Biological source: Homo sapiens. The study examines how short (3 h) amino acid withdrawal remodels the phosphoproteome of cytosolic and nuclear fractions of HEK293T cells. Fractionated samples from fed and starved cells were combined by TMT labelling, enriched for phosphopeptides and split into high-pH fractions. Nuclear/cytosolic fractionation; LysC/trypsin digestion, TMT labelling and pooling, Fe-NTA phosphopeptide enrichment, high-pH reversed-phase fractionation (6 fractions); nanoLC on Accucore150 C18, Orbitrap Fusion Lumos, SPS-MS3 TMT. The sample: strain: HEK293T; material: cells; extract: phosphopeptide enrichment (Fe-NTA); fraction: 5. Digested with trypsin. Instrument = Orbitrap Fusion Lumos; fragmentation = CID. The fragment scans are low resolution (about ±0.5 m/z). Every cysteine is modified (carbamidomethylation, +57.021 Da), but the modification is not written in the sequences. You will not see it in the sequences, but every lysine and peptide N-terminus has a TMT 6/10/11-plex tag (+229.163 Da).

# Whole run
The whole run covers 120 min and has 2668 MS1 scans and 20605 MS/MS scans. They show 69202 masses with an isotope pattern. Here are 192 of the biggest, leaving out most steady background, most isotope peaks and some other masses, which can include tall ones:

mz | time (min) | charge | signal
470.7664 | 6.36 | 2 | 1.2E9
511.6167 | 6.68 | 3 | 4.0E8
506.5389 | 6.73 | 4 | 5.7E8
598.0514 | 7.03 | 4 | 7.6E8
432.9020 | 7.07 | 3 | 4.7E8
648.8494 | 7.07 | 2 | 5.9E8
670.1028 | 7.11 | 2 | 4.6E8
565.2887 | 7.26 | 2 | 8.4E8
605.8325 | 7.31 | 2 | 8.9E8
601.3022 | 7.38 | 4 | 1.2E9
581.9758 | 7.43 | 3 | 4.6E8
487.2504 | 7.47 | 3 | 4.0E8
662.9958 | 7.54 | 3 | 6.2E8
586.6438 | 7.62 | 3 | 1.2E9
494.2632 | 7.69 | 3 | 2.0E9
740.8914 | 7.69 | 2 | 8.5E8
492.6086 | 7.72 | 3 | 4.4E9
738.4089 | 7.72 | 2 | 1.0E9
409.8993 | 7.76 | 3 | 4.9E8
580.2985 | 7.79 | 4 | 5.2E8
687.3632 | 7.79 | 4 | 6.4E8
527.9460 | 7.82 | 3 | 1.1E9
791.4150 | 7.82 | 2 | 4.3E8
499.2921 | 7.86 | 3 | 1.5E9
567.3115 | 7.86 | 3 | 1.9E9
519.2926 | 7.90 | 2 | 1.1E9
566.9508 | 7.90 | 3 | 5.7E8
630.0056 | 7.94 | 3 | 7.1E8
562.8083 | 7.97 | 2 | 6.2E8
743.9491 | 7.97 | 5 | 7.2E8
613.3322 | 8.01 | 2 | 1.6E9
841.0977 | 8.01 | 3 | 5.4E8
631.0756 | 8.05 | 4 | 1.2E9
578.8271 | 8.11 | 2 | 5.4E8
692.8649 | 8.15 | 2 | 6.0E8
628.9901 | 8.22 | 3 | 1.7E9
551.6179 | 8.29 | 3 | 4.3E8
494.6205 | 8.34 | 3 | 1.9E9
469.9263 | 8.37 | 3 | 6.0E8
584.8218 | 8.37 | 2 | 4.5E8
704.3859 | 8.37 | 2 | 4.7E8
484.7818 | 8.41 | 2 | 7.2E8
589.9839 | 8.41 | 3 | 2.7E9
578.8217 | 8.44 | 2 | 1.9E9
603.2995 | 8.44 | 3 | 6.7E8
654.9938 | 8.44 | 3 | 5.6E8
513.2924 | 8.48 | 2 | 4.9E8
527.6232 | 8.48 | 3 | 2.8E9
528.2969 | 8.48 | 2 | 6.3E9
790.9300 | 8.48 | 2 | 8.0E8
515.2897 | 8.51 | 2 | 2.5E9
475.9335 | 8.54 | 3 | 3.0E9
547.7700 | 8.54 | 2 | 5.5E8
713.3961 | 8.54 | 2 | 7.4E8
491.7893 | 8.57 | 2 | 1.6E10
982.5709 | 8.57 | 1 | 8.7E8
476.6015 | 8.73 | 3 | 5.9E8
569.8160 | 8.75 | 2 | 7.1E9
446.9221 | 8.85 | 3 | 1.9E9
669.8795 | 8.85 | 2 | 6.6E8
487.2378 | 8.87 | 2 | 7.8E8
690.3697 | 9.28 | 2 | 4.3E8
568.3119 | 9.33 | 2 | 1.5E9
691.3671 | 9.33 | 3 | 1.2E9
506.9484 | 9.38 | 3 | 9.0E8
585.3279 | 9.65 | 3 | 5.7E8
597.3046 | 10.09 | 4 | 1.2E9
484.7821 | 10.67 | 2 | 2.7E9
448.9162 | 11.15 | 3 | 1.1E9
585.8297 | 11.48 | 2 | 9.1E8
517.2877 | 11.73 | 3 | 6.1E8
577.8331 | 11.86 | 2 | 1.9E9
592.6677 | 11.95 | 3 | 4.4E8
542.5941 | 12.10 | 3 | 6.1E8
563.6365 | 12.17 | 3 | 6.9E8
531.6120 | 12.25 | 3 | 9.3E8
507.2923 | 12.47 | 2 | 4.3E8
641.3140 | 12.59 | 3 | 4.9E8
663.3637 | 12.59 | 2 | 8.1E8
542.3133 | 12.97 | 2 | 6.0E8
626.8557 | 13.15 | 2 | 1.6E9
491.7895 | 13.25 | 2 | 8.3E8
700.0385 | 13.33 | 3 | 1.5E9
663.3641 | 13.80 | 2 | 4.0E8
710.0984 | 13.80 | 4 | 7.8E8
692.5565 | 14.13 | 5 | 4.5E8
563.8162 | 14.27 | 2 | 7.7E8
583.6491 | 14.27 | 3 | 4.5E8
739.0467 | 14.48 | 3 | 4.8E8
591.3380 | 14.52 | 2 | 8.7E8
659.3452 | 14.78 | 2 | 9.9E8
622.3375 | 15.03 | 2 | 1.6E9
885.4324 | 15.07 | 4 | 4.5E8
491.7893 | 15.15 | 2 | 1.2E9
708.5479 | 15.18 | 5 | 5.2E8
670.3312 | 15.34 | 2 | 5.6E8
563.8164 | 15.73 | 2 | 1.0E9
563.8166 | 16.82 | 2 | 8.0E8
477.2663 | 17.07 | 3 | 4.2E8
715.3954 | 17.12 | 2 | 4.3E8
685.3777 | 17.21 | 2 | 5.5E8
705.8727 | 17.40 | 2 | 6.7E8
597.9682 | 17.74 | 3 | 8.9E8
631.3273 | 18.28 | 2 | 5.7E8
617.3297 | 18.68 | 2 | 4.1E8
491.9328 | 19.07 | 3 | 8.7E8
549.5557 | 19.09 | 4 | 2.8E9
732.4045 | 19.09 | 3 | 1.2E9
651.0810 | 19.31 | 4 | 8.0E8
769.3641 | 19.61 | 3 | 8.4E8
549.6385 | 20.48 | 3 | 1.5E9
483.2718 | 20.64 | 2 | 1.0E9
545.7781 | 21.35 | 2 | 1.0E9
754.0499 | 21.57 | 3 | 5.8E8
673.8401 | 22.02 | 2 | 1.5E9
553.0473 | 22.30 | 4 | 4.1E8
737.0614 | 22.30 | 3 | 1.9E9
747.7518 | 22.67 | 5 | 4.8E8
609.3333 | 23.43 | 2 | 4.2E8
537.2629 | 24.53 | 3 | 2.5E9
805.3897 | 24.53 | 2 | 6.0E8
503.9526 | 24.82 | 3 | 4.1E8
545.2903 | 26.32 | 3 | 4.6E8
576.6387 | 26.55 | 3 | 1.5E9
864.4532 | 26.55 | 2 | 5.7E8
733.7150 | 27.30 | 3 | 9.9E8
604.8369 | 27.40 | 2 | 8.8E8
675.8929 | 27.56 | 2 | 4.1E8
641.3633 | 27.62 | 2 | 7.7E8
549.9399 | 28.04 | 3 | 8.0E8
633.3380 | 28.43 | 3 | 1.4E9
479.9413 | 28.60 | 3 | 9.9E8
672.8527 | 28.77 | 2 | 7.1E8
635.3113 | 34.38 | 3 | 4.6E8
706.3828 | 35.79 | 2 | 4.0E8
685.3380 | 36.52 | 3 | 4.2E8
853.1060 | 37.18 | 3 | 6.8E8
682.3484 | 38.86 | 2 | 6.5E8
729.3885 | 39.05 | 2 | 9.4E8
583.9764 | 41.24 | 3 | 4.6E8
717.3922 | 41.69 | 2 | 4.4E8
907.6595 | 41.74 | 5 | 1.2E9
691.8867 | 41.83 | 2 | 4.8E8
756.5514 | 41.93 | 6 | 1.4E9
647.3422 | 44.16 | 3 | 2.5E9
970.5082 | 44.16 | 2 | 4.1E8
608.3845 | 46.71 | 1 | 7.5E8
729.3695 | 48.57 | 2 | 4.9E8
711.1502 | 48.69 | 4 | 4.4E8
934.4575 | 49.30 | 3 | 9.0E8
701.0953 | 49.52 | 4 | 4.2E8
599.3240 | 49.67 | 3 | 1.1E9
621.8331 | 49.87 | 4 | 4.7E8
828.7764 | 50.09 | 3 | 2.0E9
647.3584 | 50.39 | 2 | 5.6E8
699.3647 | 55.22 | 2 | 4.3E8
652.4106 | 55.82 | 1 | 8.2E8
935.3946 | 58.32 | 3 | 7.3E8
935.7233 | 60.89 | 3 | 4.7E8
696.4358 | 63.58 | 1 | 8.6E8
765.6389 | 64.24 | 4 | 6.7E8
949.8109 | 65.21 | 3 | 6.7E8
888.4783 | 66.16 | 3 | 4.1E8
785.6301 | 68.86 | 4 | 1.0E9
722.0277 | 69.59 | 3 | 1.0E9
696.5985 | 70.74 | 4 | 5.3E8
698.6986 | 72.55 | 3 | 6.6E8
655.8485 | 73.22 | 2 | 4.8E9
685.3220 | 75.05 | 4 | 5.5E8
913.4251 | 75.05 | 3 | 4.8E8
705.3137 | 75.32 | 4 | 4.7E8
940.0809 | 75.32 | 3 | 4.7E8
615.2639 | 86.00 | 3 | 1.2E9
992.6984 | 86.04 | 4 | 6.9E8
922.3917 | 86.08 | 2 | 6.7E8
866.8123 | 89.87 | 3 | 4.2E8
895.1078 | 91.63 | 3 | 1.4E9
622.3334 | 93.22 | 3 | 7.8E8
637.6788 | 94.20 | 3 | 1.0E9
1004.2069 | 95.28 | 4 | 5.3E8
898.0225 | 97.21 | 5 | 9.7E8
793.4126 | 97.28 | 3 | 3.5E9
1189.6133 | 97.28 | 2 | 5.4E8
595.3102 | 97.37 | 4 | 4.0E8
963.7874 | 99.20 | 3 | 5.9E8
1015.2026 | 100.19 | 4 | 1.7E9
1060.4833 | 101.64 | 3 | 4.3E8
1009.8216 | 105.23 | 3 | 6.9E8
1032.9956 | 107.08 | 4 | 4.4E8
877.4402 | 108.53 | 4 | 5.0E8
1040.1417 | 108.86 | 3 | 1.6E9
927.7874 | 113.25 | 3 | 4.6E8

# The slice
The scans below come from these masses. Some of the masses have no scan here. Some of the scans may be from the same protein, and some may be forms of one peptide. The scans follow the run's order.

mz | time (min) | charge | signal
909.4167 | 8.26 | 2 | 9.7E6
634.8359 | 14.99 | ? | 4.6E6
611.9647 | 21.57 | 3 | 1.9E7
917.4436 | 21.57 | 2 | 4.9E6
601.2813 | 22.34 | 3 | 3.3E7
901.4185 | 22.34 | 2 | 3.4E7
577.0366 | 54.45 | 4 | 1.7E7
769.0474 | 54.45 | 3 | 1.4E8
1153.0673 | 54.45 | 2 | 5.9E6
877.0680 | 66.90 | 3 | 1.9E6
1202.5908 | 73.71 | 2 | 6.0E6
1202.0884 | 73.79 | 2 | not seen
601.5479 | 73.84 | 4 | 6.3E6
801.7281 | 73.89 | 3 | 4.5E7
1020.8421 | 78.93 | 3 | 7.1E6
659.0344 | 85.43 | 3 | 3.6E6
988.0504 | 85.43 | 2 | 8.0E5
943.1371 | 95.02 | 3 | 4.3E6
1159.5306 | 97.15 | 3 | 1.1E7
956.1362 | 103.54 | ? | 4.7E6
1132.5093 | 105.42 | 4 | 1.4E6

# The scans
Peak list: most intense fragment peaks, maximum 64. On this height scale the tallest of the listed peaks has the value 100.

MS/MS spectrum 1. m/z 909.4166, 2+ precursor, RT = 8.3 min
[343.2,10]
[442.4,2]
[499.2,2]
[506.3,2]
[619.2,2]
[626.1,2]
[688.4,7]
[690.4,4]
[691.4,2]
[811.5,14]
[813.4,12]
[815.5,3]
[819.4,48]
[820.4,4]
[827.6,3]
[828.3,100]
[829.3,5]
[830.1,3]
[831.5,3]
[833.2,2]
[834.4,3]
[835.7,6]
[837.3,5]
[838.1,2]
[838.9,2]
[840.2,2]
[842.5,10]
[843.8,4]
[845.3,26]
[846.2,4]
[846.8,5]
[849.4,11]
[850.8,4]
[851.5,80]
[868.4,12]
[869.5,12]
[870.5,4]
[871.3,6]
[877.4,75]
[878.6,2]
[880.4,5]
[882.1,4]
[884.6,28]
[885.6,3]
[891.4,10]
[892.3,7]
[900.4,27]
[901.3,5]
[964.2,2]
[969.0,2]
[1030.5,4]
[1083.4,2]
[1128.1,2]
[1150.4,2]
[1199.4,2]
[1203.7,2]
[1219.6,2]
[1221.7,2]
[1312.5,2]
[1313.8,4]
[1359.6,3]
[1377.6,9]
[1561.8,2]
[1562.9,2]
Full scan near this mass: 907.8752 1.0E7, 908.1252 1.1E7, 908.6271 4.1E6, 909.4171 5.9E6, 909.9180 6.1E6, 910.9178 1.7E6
Candidate sequences:
  M(+15.99)ELAGSNTTASS(+79.97)PAR, 0.75
  M(+15.99)ELAGSNTTAS(+79.97)SPAR, 0.10
Positional isomers that this scan does not fully resolve.
Assignments (first sequence):
m/z 343.2: y3
m/z 499.2: y5-H3PO4
m/z 506.3: b2
m/z 619.2: b3
m/z 690.4: b4
m/z 691.4: b4 isotope
m/z 834.4: b6
m/z 900.4: parent-H2O^2+
m/z 1030.5: y11-H3PO4
m/z 1199.4: y12
m/z 1203.7: b10-H2O
m/z 1221.7: b10
m/z 1312.5: y13
m/z 1377.6: b12-H3PO4

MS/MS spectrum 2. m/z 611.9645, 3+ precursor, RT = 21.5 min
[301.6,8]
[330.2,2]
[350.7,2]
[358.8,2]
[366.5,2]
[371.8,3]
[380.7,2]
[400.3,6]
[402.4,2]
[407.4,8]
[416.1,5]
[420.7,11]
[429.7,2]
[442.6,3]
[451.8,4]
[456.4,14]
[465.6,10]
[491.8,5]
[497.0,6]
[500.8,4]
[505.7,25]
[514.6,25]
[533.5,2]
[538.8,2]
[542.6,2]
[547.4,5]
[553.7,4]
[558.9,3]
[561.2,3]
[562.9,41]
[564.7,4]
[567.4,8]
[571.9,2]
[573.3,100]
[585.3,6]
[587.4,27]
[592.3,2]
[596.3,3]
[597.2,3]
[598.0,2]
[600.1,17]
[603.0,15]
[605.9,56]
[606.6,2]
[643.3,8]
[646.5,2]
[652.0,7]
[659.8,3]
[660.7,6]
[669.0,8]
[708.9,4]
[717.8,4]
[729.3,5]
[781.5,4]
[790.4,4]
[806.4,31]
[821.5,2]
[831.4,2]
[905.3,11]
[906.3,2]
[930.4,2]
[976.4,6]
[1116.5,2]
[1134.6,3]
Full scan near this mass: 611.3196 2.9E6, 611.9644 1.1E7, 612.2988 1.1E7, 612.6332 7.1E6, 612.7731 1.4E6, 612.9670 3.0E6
Candidate sequences:
  RFS(+79.97)GTAVYENPQR, 0.99
Assignments:
m/z 301.6: b3-H3PO4^2+
m/z 330.2: b4-H3PO4^2+
m/z 350.7: b3^2+
m/z 400.3: y3
m/z 416.1: b6-H3PO4^2+
m/z 456.4: b6-H2O^2+
m/z 465.6: b6^2+ or b7-H3PO4^2+
m/z 505.7: b7-H2O^2+
m/z 514.6: b7^2+ or y4
m/z 547.4: b8-H3PO4^2+
m/z 587.4: b8-H2O^2+
m/z 596.3: b8^2+
m/z 605.9: parent-H2O^3+
m/z 643.3: y5
m/z 660.7: b9^2+
m/z 669.0: b10-H3PO4^2+
m/z 781.5: b12-H3PO4^2+
m/z 806.4: y6
m/z 831.4: b6-H3PO4
m/z 905.3: y7
m/z 906.3: y7 isotope
m/z 930.4: b7-H3PO4
m/z 976.4: y8
m/z 1134.6: y10

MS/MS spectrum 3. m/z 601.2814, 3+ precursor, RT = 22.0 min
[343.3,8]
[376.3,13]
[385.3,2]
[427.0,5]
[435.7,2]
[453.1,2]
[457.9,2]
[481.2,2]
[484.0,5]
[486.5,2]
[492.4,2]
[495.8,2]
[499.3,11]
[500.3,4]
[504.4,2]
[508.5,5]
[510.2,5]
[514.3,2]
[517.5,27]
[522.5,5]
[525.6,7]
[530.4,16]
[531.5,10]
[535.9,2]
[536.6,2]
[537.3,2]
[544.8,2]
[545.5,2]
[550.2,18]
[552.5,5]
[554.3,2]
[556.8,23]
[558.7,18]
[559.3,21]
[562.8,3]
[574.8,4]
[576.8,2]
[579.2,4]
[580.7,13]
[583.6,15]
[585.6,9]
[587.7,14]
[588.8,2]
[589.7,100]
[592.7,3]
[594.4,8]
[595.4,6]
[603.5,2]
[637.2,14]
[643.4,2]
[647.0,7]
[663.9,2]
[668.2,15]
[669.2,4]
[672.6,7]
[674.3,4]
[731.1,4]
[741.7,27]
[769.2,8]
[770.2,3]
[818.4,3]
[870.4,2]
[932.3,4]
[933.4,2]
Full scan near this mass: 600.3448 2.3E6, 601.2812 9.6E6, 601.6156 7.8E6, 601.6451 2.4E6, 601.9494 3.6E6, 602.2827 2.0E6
Candidate sequences:
  MELAGSNTTASS(+79.97)PAR, 0.85
  MELAGSNTT(+79.97)ASSPAR, 0.05
  MELAGSNT(+79.97)TASSPAR, 0.05
Positional isomers that this scan does not fully resolve.
Assignments (first sequence):
m/z 343.3: y3
m/z 376.3: y7-H2O^2+
m/z 499.3: y5-H3PO4
m/z 500.3: y5-H3PO4 isotope
m/z 510.2: y4
m/z 517.5: b8^2+
m/z 558.7: b9-H2O^2+
m/z 579.2: y5-H2O
m/z 668.2: y6
m/z 669.2: y6 isotope
m/z 674.3: b4
m/z 769.2: y7
m/z 770.2: y7 isotope
m/z 818.4: b6
m/z 870.4: y8
m/z 932.3: b7
m/z 933.4: b7 isotope

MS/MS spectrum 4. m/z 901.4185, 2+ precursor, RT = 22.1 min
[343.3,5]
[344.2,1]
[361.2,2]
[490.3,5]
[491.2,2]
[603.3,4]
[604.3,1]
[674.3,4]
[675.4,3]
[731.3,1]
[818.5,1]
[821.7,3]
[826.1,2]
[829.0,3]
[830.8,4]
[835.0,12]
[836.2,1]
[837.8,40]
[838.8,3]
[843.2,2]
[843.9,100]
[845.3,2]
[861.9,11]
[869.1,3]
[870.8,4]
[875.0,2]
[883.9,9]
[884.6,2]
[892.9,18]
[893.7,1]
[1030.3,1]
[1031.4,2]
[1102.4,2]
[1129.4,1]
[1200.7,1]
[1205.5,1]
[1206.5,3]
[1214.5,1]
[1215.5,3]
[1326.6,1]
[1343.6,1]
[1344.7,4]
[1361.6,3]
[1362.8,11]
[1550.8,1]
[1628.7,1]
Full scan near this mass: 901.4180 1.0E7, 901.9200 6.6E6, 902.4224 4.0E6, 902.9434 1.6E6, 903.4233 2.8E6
Candidate sequences:
  MELAGSNTTASS(+79.97)PAR, 0.75
  MELAGSNTTAS(+79.97)SPAR, 0.15
Positional isomers that this scan does not fully resolve.
Assignments (first sequence):
m/z 343.3: y3
m/z 490.3: b2
m/z 491.2: b2 isotope
m/z 603.3: b3
m/z 604.3: b3 isotope
m/z 674.3: b4
m/z 1343.6: y14-H3PO4
m/z 1361.6: b12-H3PO4

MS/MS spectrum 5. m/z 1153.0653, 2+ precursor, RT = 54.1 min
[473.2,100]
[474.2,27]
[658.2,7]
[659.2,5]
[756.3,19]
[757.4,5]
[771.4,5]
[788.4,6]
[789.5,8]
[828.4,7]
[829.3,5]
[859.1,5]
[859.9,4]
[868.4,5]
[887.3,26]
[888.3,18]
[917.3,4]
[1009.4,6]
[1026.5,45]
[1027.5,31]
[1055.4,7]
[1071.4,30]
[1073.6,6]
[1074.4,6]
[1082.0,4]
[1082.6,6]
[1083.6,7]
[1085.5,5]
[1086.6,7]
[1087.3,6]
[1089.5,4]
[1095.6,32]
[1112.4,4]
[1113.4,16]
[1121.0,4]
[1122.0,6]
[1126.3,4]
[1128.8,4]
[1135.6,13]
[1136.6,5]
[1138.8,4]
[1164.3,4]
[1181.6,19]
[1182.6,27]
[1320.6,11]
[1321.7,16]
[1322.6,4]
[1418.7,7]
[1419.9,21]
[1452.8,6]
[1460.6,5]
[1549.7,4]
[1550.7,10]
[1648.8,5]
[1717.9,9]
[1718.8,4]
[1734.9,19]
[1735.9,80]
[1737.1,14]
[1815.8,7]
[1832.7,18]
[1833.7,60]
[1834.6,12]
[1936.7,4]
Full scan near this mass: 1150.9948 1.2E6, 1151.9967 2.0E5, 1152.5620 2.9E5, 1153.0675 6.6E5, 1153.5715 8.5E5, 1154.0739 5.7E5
Candidate sequences:
  AGDPGEMPQS(+79.97)PTGLGQPK, 0.90
  AGDPGEMPQSPT(+79.97)GLGQPK, 0.05
Positional isomers that this scan does not fully resolve.
Assignments (first sequence):
m/z 473.2: y2 or b3
m/z 658.2: y4
m/z 756.3: b6
m/z 757.4: b6 isotope
m/z 771.4: y5
m/z 828.4: y6
m/z 887.3: b7
m/z 888.3: b7 isotope
m/z 1009.4: y8-NH3
m/z 1026.5: y8
m/z 1027.5: y8 isotope
m/z 1095.6: y9-H3PO4
m/z 1112.4: b9
m/z 1181.6: b10-H3PO4
m/z 1320.6: y11-H3PO4
m/z 1321.7: y10
m/z 1322.6: y10 isotope
m/z 1418.7: y11
m/z 1460.6: b12-NH3
m/z 1734.9: y15-H3PO4 or b16-H3PO4
m/z 1735.9: y14
m/z 1832.7: y15 or b16

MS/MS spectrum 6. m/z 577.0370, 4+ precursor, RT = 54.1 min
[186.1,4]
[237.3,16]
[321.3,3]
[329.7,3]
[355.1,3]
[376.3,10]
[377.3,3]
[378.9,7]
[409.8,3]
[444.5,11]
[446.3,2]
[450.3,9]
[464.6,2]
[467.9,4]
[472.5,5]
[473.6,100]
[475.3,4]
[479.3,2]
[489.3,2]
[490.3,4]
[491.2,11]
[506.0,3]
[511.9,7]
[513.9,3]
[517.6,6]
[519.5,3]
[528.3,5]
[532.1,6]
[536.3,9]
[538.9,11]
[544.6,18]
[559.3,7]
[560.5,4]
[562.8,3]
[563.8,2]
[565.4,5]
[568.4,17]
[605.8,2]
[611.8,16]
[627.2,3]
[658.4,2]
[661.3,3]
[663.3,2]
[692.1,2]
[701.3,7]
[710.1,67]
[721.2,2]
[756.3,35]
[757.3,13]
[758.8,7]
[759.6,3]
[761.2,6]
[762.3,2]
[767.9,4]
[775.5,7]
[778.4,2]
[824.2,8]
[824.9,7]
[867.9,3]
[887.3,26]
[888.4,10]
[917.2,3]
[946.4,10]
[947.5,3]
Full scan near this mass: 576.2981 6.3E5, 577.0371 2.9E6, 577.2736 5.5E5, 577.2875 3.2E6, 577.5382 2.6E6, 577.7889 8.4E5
The same neutral mass as scan 5, at another charge and at about the same time. The peaks in common include that scan's b6, b7 and y4.
Candidate sequences:
  AGDPGEMPQS(+79.97)PTGLGQPK, 0.95
Assignments:
m/z 237.3: y2^2+ or b3^2+
m/z 376.3: y1
m/z 377.3: y1 isotope
m/z 444.5: b7^2+
m/z 473.6: y2
m/z 627.2: b5
m/z 658.4: y4
m/z 710.1: y11^2+
m/z 756.3: b6
m/z 757.3: b6 isotope
m/z 887.3: b7
m/z 888.4: b7 isotope

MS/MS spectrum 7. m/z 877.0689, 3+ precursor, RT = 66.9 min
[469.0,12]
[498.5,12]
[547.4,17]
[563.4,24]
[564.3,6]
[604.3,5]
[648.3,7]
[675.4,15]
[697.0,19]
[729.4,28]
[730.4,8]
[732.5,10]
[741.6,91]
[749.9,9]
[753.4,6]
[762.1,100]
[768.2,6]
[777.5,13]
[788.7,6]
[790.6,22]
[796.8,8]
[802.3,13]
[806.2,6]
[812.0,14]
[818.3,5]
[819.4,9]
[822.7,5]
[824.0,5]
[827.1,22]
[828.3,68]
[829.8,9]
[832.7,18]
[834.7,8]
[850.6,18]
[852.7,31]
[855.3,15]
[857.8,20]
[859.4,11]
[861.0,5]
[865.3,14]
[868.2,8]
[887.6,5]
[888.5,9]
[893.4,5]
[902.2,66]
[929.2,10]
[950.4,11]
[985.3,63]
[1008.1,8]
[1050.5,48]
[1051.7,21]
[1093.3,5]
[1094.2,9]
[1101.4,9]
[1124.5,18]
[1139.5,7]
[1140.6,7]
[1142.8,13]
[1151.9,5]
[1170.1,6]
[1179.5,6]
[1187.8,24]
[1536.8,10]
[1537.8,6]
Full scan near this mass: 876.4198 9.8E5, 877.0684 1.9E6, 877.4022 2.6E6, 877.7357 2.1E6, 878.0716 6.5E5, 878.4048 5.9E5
Candidate sequences:
  TWSAPYDGERPSPEPS(+79.97)PFGSR, 0.98
Assignments:
m/z 563.4: y5
m/z 564.3: y5 isotope
m/z 604.3: b3
m/z 648.3: y12-H3PO4^2+
m/z 675.4: b4
m/z 697.0: b10^2+
m/z 729.4: y7-H3PO4
m/z 741.6: y14-H3PO4^2+
m/z 762.1: y13^2+
m/z 790.6: y14^2+
m/z 827.1: y7
m/z 828.3: b13-H2O^2+
m/z 902.2: b14^2+
m/z 929.2: y16^2+ or y17-H3PO4^2+
m/z 950.4: b15^2+
m/z 985.3: b16-H3PO4^2+
m/z 1008.1: y19-H3PO4^2+
m/z 1050.5: b7
m/z 1139.5: y11-H3PO4
m/z 1140.6: y10
m/z 1179.5: b20-H3PO4^2+

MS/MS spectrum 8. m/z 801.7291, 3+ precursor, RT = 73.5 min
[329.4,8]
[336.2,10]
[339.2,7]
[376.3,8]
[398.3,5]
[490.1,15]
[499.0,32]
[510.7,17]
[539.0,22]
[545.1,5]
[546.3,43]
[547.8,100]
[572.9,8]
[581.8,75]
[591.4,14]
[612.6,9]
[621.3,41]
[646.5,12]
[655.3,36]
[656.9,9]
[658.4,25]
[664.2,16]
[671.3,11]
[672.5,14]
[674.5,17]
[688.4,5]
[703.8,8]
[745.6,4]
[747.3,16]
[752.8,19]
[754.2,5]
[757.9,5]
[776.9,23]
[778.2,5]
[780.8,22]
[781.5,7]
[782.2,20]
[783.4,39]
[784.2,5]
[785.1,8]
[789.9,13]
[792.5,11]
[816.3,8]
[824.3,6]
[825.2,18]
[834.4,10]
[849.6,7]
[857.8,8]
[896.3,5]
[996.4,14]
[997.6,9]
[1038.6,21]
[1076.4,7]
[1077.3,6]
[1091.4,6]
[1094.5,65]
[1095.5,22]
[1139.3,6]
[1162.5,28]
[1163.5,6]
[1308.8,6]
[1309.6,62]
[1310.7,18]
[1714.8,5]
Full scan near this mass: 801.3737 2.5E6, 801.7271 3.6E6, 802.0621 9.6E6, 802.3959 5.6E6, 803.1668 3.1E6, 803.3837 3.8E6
Candidate sequences:
  AS(+79.97)PVTSPAAAFPTAS(+79.97)PANK, 0.90
  ASPVTS(+79.97)PAAAFPTAS(+79.97)PANK, 0.05
Positional isomers that this scan does not fully resolve.
Assignments (first sequence):
m/z 376.3: y1
m/z 490.1: y2
m/z 499.0: y7^2+ or y8-H3PO4^2+
m/z 510.7: b8^2+
m/z 546.3: b9^2+
m/z 547.8: y8^2+
m/z 581.8: b10^2+
m/z 621.3: y9^2+
m/z 646.5: b11-H2O^2+
m/z 655.3: b11^2+
m/z 656.9: y10^2+
m/z 658.4: y4
m/z 664.2: b4
m/z 703.8: b12^2+
m/z 747.3: b5-H2O
m/z 780.8: b14-H2O^2+
m/z 789.9: b14^2+
m/z 825.2: y5
m/z 834.4: b6-H2O
m/z 896.3: y6
m/z 996.4: y8-H3PO4
m/z 997.6: y8-H3PO4 isotope
m/z 1076.4: y8-H2O
m/z 1091.4: b9
m/z 1094.5: y8
m/z 1095.5: y8 isotope
m/z 1162.5: b10
m/z 1163.5: b10 isotope
m/z 1308.8: b12-H3PO4
m/z 1309.6: b11
m/z 1310.7: b11 isotope

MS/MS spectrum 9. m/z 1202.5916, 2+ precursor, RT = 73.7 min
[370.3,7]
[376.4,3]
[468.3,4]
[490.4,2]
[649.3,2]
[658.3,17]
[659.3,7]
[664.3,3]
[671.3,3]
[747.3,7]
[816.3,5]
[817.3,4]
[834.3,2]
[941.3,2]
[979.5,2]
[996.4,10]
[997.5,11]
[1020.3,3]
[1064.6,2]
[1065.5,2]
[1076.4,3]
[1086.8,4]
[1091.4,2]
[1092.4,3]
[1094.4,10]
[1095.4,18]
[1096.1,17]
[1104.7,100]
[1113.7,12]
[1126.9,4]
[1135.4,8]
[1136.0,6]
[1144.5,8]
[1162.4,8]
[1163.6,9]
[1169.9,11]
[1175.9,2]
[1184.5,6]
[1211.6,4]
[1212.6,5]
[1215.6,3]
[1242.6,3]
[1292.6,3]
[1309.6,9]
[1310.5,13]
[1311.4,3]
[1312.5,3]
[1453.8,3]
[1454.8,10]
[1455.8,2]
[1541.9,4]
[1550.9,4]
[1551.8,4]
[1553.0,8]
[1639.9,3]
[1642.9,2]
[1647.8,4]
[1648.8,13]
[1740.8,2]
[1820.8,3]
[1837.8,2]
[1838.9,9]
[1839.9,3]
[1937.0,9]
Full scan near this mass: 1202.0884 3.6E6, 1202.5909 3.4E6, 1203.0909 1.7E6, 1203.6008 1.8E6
Candidate sequences:
  AS(+79.97)PVTSPAAAFPTAS(+79.97)PANK selected as M+1, 0.65
  AS(+79.97)PVTSPAAAFPT(+79.97)ASPANK selected as M+1, 0.20
  AS(+79.97)PVTSPAAAFPT(+79.97)ASPAN(+0.98)K, 0.10
Assignments (first sequence):
m/z 370.3: b2-H3PO4
m/z 376.4: y1
m/z 468.3: b2
m/z 490.4: y2
m/z 658.3: y4
m/z 659.3: y4 isotope
m/z 664.3: b4
m/z 747.3: b5-H2O
m/z 834.3: b6-H2O
m/z 979.5: y7-H2O
m/z 996.4: y8-H3PO4
m/z 997.5: y7
m/z 1020.3: b8
m/z 1064.6: b10-H3PO4
m/z 1076.4: y8-H2O
m/z 1091.4: b9
m/z 1094.4: y8
m/z 1144.5: b10-H2O
m/z 1162.4: b10
m/z 1211.6: b11-H3PO4
m/z 1309.6: b11
m/z 1453.8: y13-H3PO4
m/z 1454.8: y12
m/z 1455.8: y12 isotope
m/z 1647.8: b15-H3PO4
m/z 1740.8: y16-H3PO4
m/z 1820.8: y16-H2O
m/z 1837.8: y17-H3PO4
m/z 1838.9: y16
m/z 1839.9: y16 isotope

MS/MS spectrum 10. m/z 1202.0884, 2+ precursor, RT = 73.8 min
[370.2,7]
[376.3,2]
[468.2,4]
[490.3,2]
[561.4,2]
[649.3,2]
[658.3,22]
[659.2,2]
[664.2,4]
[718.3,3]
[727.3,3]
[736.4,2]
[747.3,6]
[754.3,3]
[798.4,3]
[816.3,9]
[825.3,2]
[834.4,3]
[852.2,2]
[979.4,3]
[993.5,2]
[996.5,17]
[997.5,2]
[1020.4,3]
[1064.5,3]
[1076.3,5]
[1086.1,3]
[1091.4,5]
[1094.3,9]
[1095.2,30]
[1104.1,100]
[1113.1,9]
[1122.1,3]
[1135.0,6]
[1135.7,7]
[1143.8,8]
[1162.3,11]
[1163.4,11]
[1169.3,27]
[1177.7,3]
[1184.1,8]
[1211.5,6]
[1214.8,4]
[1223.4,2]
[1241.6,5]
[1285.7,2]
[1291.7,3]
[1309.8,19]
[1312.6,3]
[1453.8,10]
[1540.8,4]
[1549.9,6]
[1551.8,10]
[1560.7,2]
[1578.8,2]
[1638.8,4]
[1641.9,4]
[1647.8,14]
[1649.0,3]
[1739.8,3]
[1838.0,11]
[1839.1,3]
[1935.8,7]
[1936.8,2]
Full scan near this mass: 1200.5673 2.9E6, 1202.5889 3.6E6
The same neutral mass as scan 8, in a different charge state and at about the same time. The peaks in common include scan 8's b9, b10, b11, y1, y2, y4, y5 and y8.
Candidate sequences:
  AS(+79.97)PVTSPAAAFPTAS(+79.97)PANK, 0.95
Assignments:
m/z 370.2: b2-H3PO4
m/z 376.3: y1
m/z 468.2: b2
m/z 490.3: y2
m/z 561.4: y3
m/z 658.3: y4
m/z 659.2: y4 isotope
m/z 664.2: b4
m/z 727.3: y5-H3PO4
m/z 747.3: b5-H2O
m/z 754.3: b6-H3PO4
m/z 798.4: y6-H3PO4
m/z 825.3: y5
m/z 834.4: b6-H2O
m/z 852.2: b6
m/z 979.4: y7-H2O
m/z 993.5: b9-H3PO4
m/z 996.5: y8-H3PO4
m/z 1020.4: b8
m/z 1064.5: b10-H3PO4
m/z 1076.3: y8-H2O
m/z 1091.4: b9
m/z 1094.3: y8
m/z 1143.8: y9-H3PO4
m/z 1162.3: b10
m/z 1211.5: b11-H3PO4
m/z 1223.4: y9-H2O
m/z 1241.6: y9
m/z 1285.7: y11-H3PO4
m/z 1291.7: b11-H2O
m/z 1309.8: b11
m/z 1312.6: y10
m/z 1453.8: y13-H3PO4
m/z 1540.8: y14-H3PO4
m/z 1551.8: y13
m/z 1560.7: b14-H2O
m/z 1578.8: b14
m/z 1638.8: y14
m/z 1641.9: y15-H3PO4
m/z 1647.8: b15-H3PO4
m/z 1739.8: y15
m/z 1838.0: y17-H3PO4
m/z 1839.1: y17-H3PO4 isotope
m/z 1935.8: y17
m/z 1936.8: y17 isotope

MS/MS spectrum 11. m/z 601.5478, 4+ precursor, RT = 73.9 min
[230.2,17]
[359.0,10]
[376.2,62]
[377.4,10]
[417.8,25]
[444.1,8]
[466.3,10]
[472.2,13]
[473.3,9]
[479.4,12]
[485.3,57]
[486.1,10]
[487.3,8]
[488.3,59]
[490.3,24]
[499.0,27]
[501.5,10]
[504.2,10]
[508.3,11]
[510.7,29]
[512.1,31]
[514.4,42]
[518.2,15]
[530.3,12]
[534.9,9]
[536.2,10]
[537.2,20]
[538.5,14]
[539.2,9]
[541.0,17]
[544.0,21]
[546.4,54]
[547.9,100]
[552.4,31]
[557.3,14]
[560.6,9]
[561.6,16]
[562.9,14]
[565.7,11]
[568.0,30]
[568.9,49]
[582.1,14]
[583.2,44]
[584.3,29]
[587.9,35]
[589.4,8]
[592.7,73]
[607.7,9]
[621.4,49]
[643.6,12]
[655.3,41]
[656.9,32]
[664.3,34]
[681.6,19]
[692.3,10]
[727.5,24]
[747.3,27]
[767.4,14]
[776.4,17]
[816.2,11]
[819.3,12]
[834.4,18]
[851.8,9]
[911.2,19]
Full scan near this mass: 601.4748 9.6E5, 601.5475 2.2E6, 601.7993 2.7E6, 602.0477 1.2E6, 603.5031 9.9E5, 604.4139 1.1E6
Candidate sequences:
  ASPVTS(+79.97)PAAAFPTAS(+79.97)PANK, 0.45
  AS(+79.97)PVTSPAAAFPTAS(+79.97)PANK, 0.40
  ASPVT(+79.97)SPAAAFPTAS(+79.97)PANK, 0.05
Positional isomers that this scan does not fully resolve.
Assignments (first sequence):
m/z 376.2: y1
m/z 377.4: y1 isotope
m/z 485.3: b3
m/z 486.1: b3 isotope
m/z 490.3: y2
m/z 546.4: b9^2+
m/z 547.9: y8^2+
m/z 582.1: b10^2+
m/z 621.4: y9^2+
m/z 655.3: b11^2+
m/z 656.9: y10^2+
m/z 692.3: y11^2+
m/z 727.5: y5-H3PO4 or y13-H3PO4^2+
m/z 776.4: y13^2+
m/z 834.4: b6-H2O

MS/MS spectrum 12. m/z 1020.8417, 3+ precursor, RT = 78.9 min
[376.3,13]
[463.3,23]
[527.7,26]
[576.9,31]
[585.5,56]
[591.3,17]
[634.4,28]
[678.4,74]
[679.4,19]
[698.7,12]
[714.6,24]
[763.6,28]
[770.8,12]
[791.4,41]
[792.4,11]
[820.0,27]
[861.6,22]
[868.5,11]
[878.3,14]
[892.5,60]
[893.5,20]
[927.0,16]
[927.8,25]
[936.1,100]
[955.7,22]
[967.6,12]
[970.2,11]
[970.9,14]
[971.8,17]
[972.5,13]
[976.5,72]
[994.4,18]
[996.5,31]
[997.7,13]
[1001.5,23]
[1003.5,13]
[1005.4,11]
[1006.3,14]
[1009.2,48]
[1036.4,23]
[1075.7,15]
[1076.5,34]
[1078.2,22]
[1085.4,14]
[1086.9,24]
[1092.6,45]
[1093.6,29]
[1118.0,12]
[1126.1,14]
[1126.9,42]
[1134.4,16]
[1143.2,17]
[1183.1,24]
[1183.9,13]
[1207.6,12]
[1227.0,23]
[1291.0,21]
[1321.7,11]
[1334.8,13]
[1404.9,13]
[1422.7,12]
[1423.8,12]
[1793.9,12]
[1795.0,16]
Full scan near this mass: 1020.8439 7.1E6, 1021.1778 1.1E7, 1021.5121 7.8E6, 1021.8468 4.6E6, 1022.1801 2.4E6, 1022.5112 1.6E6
Candidate sequences:
  VLS(+79.97)RNSADDEELTNDSLTLSQSK, 0.50
  VLSRNS(+79.97)ADDEELTNDSLTLSQSK, 0.50
Positional isomers that this scan does not fully resolve.
Assignments (first sequence):
m/z 376.3: y1
m/z 463.3: y2
m/z 527.7: b8-H3PO4^2+
m/z 576.9: b8^2+
m/z 585.5: b9-H3PO4^2+
m/z 591.3: y3
m/z 634.4: b9^2+
m/z 678.4: y4
m/z 679.4: y4 isotope
m/z 698.7: b10^2+
m/z 714.6: b11-H3PO4^2+
m/z 763.6: b11^2+
m/z 770.8: b12-H3PO4^2+
m/z 791.4: y5
m/z 792.4: y5 isotope
m/z 820.0: b12^2+
m/z 868.5: b6-H3PO4
m/z 878.3: b14-H3PO4^2+
m/z 892.5: y6
m/z 893.5: y6 isotope
m/z 927.8: b14^2+
m/z 936.1: b15-H3PO4^2+
m/z 1003.5: y16-H2O^2+
m/z 1005.4: y7
m/z 1085.4: b17^2+
m/z 1092.6: y8
m/z 1093.6: y8 isotope
m/z 1126.9: b18-H2O^2+ or b18-NH3^2+
m/z 1134.4: b8-H2O
m/z 1143.2: b19-H3PO4^2+
m/z 1183.1: b19-H2O^2+
m/z 1207.6: y9
m/z 1291.0: b21-NH3^2+ or b21-H2O^2+
m/z 1321.7: y10
m/z 1422.7: y11
m/z 1423.8: y11 isotope
m/z 1793.9: y14
m/z 1795.0: y14 isotope

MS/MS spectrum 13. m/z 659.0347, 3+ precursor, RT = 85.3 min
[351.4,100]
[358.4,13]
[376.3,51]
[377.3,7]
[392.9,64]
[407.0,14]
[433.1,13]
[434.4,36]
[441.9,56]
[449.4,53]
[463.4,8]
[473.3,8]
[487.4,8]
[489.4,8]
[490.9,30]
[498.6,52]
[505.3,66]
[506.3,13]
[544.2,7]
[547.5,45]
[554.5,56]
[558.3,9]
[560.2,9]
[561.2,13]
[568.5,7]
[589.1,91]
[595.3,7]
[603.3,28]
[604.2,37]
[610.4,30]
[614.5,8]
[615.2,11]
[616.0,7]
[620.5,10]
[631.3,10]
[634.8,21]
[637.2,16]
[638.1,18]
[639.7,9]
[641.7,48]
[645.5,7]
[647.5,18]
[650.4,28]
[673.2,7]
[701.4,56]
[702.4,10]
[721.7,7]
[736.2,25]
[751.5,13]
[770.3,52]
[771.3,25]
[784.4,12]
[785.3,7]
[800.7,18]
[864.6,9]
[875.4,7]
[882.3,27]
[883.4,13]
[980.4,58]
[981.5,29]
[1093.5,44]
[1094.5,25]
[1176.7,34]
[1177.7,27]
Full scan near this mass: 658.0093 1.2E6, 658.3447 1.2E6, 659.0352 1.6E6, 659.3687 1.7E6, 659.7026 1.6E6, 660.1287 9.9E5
Candidate sequences:
  QPVTDPLLT(+79.97)PVEK, 0.99
Assignments:
m/z 351.4: y4^2+
m/z 376.3: y1
m/z 377.3: y1 isotope
m/z 434.4: b6^2+
m/z 441.9: y5^2+
m/z 449.4: y6-H3PO4^2+
m/z 487.4: y2-H2O
m/z 490.9: b7^2+
m/z 498.6: y6^2+
m/z 505.3: y2
m/z 506.3: y2 isotope
m/z 547.5: b8^2+
m/z 589.1: b9-H3PO4^2+
m/z 603.3: y8^2+
m/z 604.2: y3
m/z 637.2: b10-H3PO4^2+ or b4-H2O
m/z 701.4: y4
m/z 702.4: y4 isotope
m/z 736.2: b11^2+
m/z 751.5: b12-H3PO4^2+
m/z 770.3: b5
m/z 771.3: b5 isotope
m/z 784.4: y5-H3PO4
m/z 785.3: y5-H3PO4 isotope
m/z 882.3: y5
m/z 883.4: y5 isotope
m/z 980.4: b7
m/z 981.5: b7 isotope
m/z 1093.5: b8
m/z 1094.5: b8 isotope

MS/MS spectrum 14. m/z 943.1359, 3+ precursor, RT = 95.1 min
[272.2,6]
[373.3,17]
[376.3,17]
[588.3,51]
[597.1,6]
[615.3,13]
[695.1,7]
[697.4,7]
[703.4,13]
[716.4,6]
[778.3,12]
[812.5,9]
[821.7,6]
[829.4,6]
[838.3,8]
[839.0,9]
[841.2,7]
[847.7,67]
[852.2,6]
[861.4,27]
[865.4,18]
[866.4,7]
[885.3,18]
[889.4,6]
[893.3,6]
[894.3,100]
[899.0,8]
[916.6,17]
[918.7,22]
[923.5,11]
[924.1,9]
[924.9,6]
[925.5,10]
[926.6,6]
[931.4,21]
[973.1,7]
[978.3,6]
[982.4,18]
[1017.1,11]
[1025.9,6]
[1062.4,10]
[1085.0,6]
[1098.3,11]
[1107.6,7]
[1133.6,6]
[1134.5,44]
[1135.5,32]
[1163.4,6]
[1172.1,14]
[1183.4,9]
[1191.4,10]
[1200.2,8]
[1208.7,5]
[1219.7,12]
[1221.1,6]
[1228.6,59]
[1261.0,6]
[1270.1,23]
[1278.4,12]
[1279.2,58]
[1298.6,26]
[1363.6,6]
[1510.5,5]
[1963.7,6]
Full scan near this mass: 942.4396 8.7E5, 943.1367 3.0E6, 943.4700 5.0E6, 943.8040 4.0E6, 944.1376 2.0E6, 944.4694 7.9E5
Candidate sequences:
  ALLST(+79.97)PNGAPEGTTTEISYEITPR, 0.50
  ALLS(+79.97)TPNGAPEGTTTEISYEITPR, 0.30
  ALLSTPNGAPEGT(+79.97)TTEISYEITPR, 0.05
  ALLSTPNGAPEGTT(+79.97)TEISYEITPR, 0.05
Positional isomers that this scan does not fully resolve.
Assignments (first sequence):
m/z 272.2: y2
m/z 373.3: y3
m/z 615.3: y5
m/z 697.4: b5-H3PO4
m/z 778.3: y6
m/z 838.3: y15-H2O^2+
m/z 847.7: y15^2+
m/z 861.4: b15^2+
m/z 865.4: y7
m/z 866.4: y7 isotope
m/z 916.6: b16-H2O^2+
m/z 925.5: b16^2+
m/z 973.1: b17-H2O^2+
m/z 982.4: b17^2+
m/z 1017.1: y19^2+
m/z 1133.6: b10-H3PO4
m/z 1134.5: b9
m/z 1135.5: b9 isotope
m/z 1208.7: y10
m/z 1228.6: b21^2+
m/z 1270.1: b22-H2O^2+ or b22-NH3^2+
m/z 1278.4: b23-H3PO4^2+ or b22^2+

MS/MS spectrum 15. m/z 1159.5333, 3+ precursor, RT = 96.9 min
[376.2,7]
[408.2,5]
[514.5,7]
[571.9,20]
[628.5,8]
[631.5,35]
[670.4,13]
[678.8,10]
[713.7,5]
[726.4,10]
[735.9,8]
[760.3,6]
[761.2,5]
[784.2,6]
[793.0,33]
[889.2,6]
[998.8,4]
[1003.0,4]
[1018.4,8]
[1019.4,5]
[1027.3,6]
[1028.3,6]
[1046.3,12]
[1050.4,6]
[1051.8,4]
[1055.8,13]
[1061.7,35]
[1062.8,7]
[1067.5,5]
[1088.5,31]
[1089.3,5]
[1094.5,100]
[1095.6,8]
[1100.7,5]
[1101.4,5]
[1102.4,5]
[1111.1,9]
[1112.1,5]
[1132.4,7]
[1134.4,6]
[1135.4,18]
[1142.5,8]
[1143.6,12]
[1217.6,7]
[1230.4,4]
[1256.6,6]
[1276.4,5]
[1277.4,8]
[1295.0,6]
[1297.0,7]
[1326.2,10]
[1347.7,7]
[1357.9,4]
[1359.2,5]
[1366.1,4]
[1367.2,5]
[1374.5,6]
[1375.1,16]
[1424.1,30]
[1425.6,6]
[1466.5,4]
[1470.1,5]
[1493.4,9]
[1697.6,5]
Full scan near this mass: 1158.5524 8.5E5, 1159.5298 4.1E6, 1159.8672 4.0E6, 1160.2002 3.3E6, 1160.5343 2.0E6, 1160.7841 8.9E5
Candidate sequences:
  KVEVIDLTIDS(+79.97)S(+79.97)S(+79.97)DEEEEEPSAK, 0.70
  KVEVIDLT(+79.97)IDS(+79.97)S(+79.97)SDEEEEEPSAK, 0.10
  KVEVIDLT(+79.97)IDSS(+79.97)S(+79.97)DEEEEEPSAK, 0.05
  KVEVIDLT(+79.97)IDS(+79.97)SS(+79.97)DEEEEEPSAK, 0.05
Positional isomers that this scan does not fully resolve.
Assignments (first sequence):
m/z 376.2: y1
m/z 408.2: b3^2+
m/z 571.9: b6^2+
m/z 628.5: b7^2+
m/z 631.5: y4
m/z 678.8: b8^2+
m/z 726.4: b9-H2O^2+
m/z 760.3: y5
m/z 793.0: b10^2+
m/z 889.2: y6
m/z 1018.4: y7
m/z 1019.4: y7 isotope
m/z 1102.4: y16-H2O^2+
m/z 1111.1: y16^2+
m/z 1142.5: b6
m/z 1276.4: y9
m/z 1359.2: b18^2+
m/z 1424.1: b19^2+
m/z 1466.5: b21-H3PO4^2+

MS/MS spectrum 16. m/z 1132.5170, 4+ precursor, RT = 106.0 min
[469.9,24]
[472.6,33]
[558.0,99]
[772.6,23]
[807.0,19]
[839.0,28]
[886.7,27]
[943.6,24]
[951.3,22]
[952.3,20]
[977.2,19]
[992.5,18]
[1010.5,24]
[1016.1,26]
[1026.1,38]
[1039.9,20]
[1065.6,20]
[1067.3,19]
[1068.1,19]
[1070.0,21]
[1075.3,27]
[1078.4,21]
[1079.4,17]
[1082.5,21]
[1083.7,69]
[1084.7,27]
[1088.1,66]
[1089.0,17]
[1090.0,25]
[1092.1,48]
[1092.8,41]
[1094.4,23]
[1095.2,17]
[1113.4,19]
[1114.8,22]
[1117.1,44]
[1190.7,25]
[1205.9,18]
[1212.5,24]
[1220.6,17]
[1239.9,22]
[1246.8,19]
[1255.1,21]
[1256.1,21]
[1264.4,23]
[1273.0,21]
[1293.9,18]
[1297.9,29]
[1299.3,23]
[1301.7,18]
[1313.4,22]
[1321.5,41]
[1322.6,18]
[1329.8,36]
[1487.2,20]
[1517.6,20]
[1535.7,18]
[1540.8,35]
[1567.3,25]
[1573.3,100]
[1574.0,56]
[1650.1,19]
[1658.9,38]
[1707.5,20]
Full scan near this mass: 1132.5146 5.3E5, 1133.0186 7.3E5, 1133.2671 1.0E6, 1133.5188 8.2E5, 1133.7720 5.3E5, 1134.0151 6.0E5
Candidate sequences:
  NRPLLDFVSM(+15.99)EELNDMDDYDS(+79.97)EDDNDWRPTVVK, 0.85
Assignments:
m/z 469.9: b6^2+
m/z 558.0: y7^2+
m/z 772.6: y5
m/z 839.0: b12^2+
m/z 951.3: y21^3+
m/z 1114.8: y7
m/z 1190.7: b18^2+
m/z 1255.1: y18^2+
m/z 1329.8: b20^2+
m/z 1650.1: b25^2+
m/z 1707.5: b26^2+

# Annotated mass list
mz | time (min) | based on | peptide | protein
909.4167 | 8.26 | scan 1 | M(+15.99)ELAGSNTTASS(+79.97)PAR (site uncertain) | BAZ2A
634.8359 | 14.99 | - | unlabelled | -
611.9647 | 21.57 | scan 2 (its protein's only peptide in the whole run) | RFS(+79.97)GTAVYENPQR | ZNF518A (rests on one peptide)
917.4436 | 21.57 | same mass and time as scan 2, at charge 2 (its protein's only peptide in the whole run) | RFS(+79.97)GTAVYENPQR | ZNF518A (rests on one peptide)
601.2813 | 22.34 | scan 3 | MELAGSNTTASS(+79.97)PAR (site uncertain) | BAZ2A
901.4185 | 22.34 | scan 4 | MELAGSNTTASS(+79.97)PAR (site uncertain) | BAZ2A
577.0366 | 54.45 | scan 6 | AGDPGEMPQS(+79.97)PTGLGQPK | BAZ2A
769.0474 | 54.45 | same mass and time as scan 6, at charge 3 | AGDPGEMPQS(+79.97)PTGLGQPK | BAZ2A
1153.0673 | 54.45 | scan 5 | AGDPGEMPQS(+79.97)PTGLGQPK (site uncertain) | BAZ2A
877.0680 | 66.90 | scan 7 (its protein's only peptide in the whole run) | TWSAPYDGERPSPEPS(+79.97)PFGSR | FHIP1B (rests on one peptide)
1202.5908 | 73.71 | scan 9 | AS(+79.97)PVTSPAAAFPTAS(+79.97)PANK selected as M+1 (modification uncertain) | BAZ2A
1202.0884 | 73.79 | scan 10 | AS(+79.97)PVTSPAAAFPTAS(+79.97)PANK | BAZ2A
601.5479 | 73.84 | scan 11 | ASPVTS(+79.97)PAAAFPTAS(+79.97)PANK (site uncertain) | BAZ2A
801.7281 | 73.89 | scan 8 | AS(+79.97)PVTSPAAAFPTAS(+79.97)PANK (site uncertain) | BAZ2A
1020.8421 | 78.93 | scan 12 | VLS(+79.97)RNSADDEELTNDSLTLSQSK (site uncertain) | PHF14
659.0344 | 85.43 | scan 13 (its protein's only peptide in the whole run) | QPVTDPLLT(+79.97)PVEK | UTP14A (rests on one peptide)
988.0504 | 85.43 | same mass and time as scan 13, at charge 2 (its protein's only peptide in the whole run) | QPVTDPLLT(+79.97)PVEK | UTP14A (rests on one peptide)
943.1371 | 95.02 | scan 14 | ALLST(+79.97)PNGAPEGTTTEISYEITPR (site uncertain) | BAZ2A
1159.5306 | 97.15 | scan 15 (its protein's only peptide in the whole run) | KVEVIDLTIDS(+79.97)S(+79.97)S(+79.97)DEEEEEPSAK (site uncertain) | PIAS1 (rests on one peptide)
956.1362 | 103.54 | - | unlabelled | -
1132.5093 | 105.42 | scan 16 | NRPLLDFVSM(+15.99)EELNDMDDYDS(+79.97)EDDNDWRPTVVK | PHF14

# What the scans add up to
- Scans 1, 3, 4, 5, 6, 8, 9, 10, 11 and 14: 4 peptides of Bromodomain adjacent to zinc finger domain protein 2A (BAZ2A, Q9UIF9). These scans cover residues 495-513, 1173-1187, 1388-1405 and 1617-1640 of its 1905 residues.
- Scans 12 and 16: 2 peptides of PHD finger protein 14 (PHF14, O94880). These scans cover residues 188-220 and 275-297 of its 948 residues.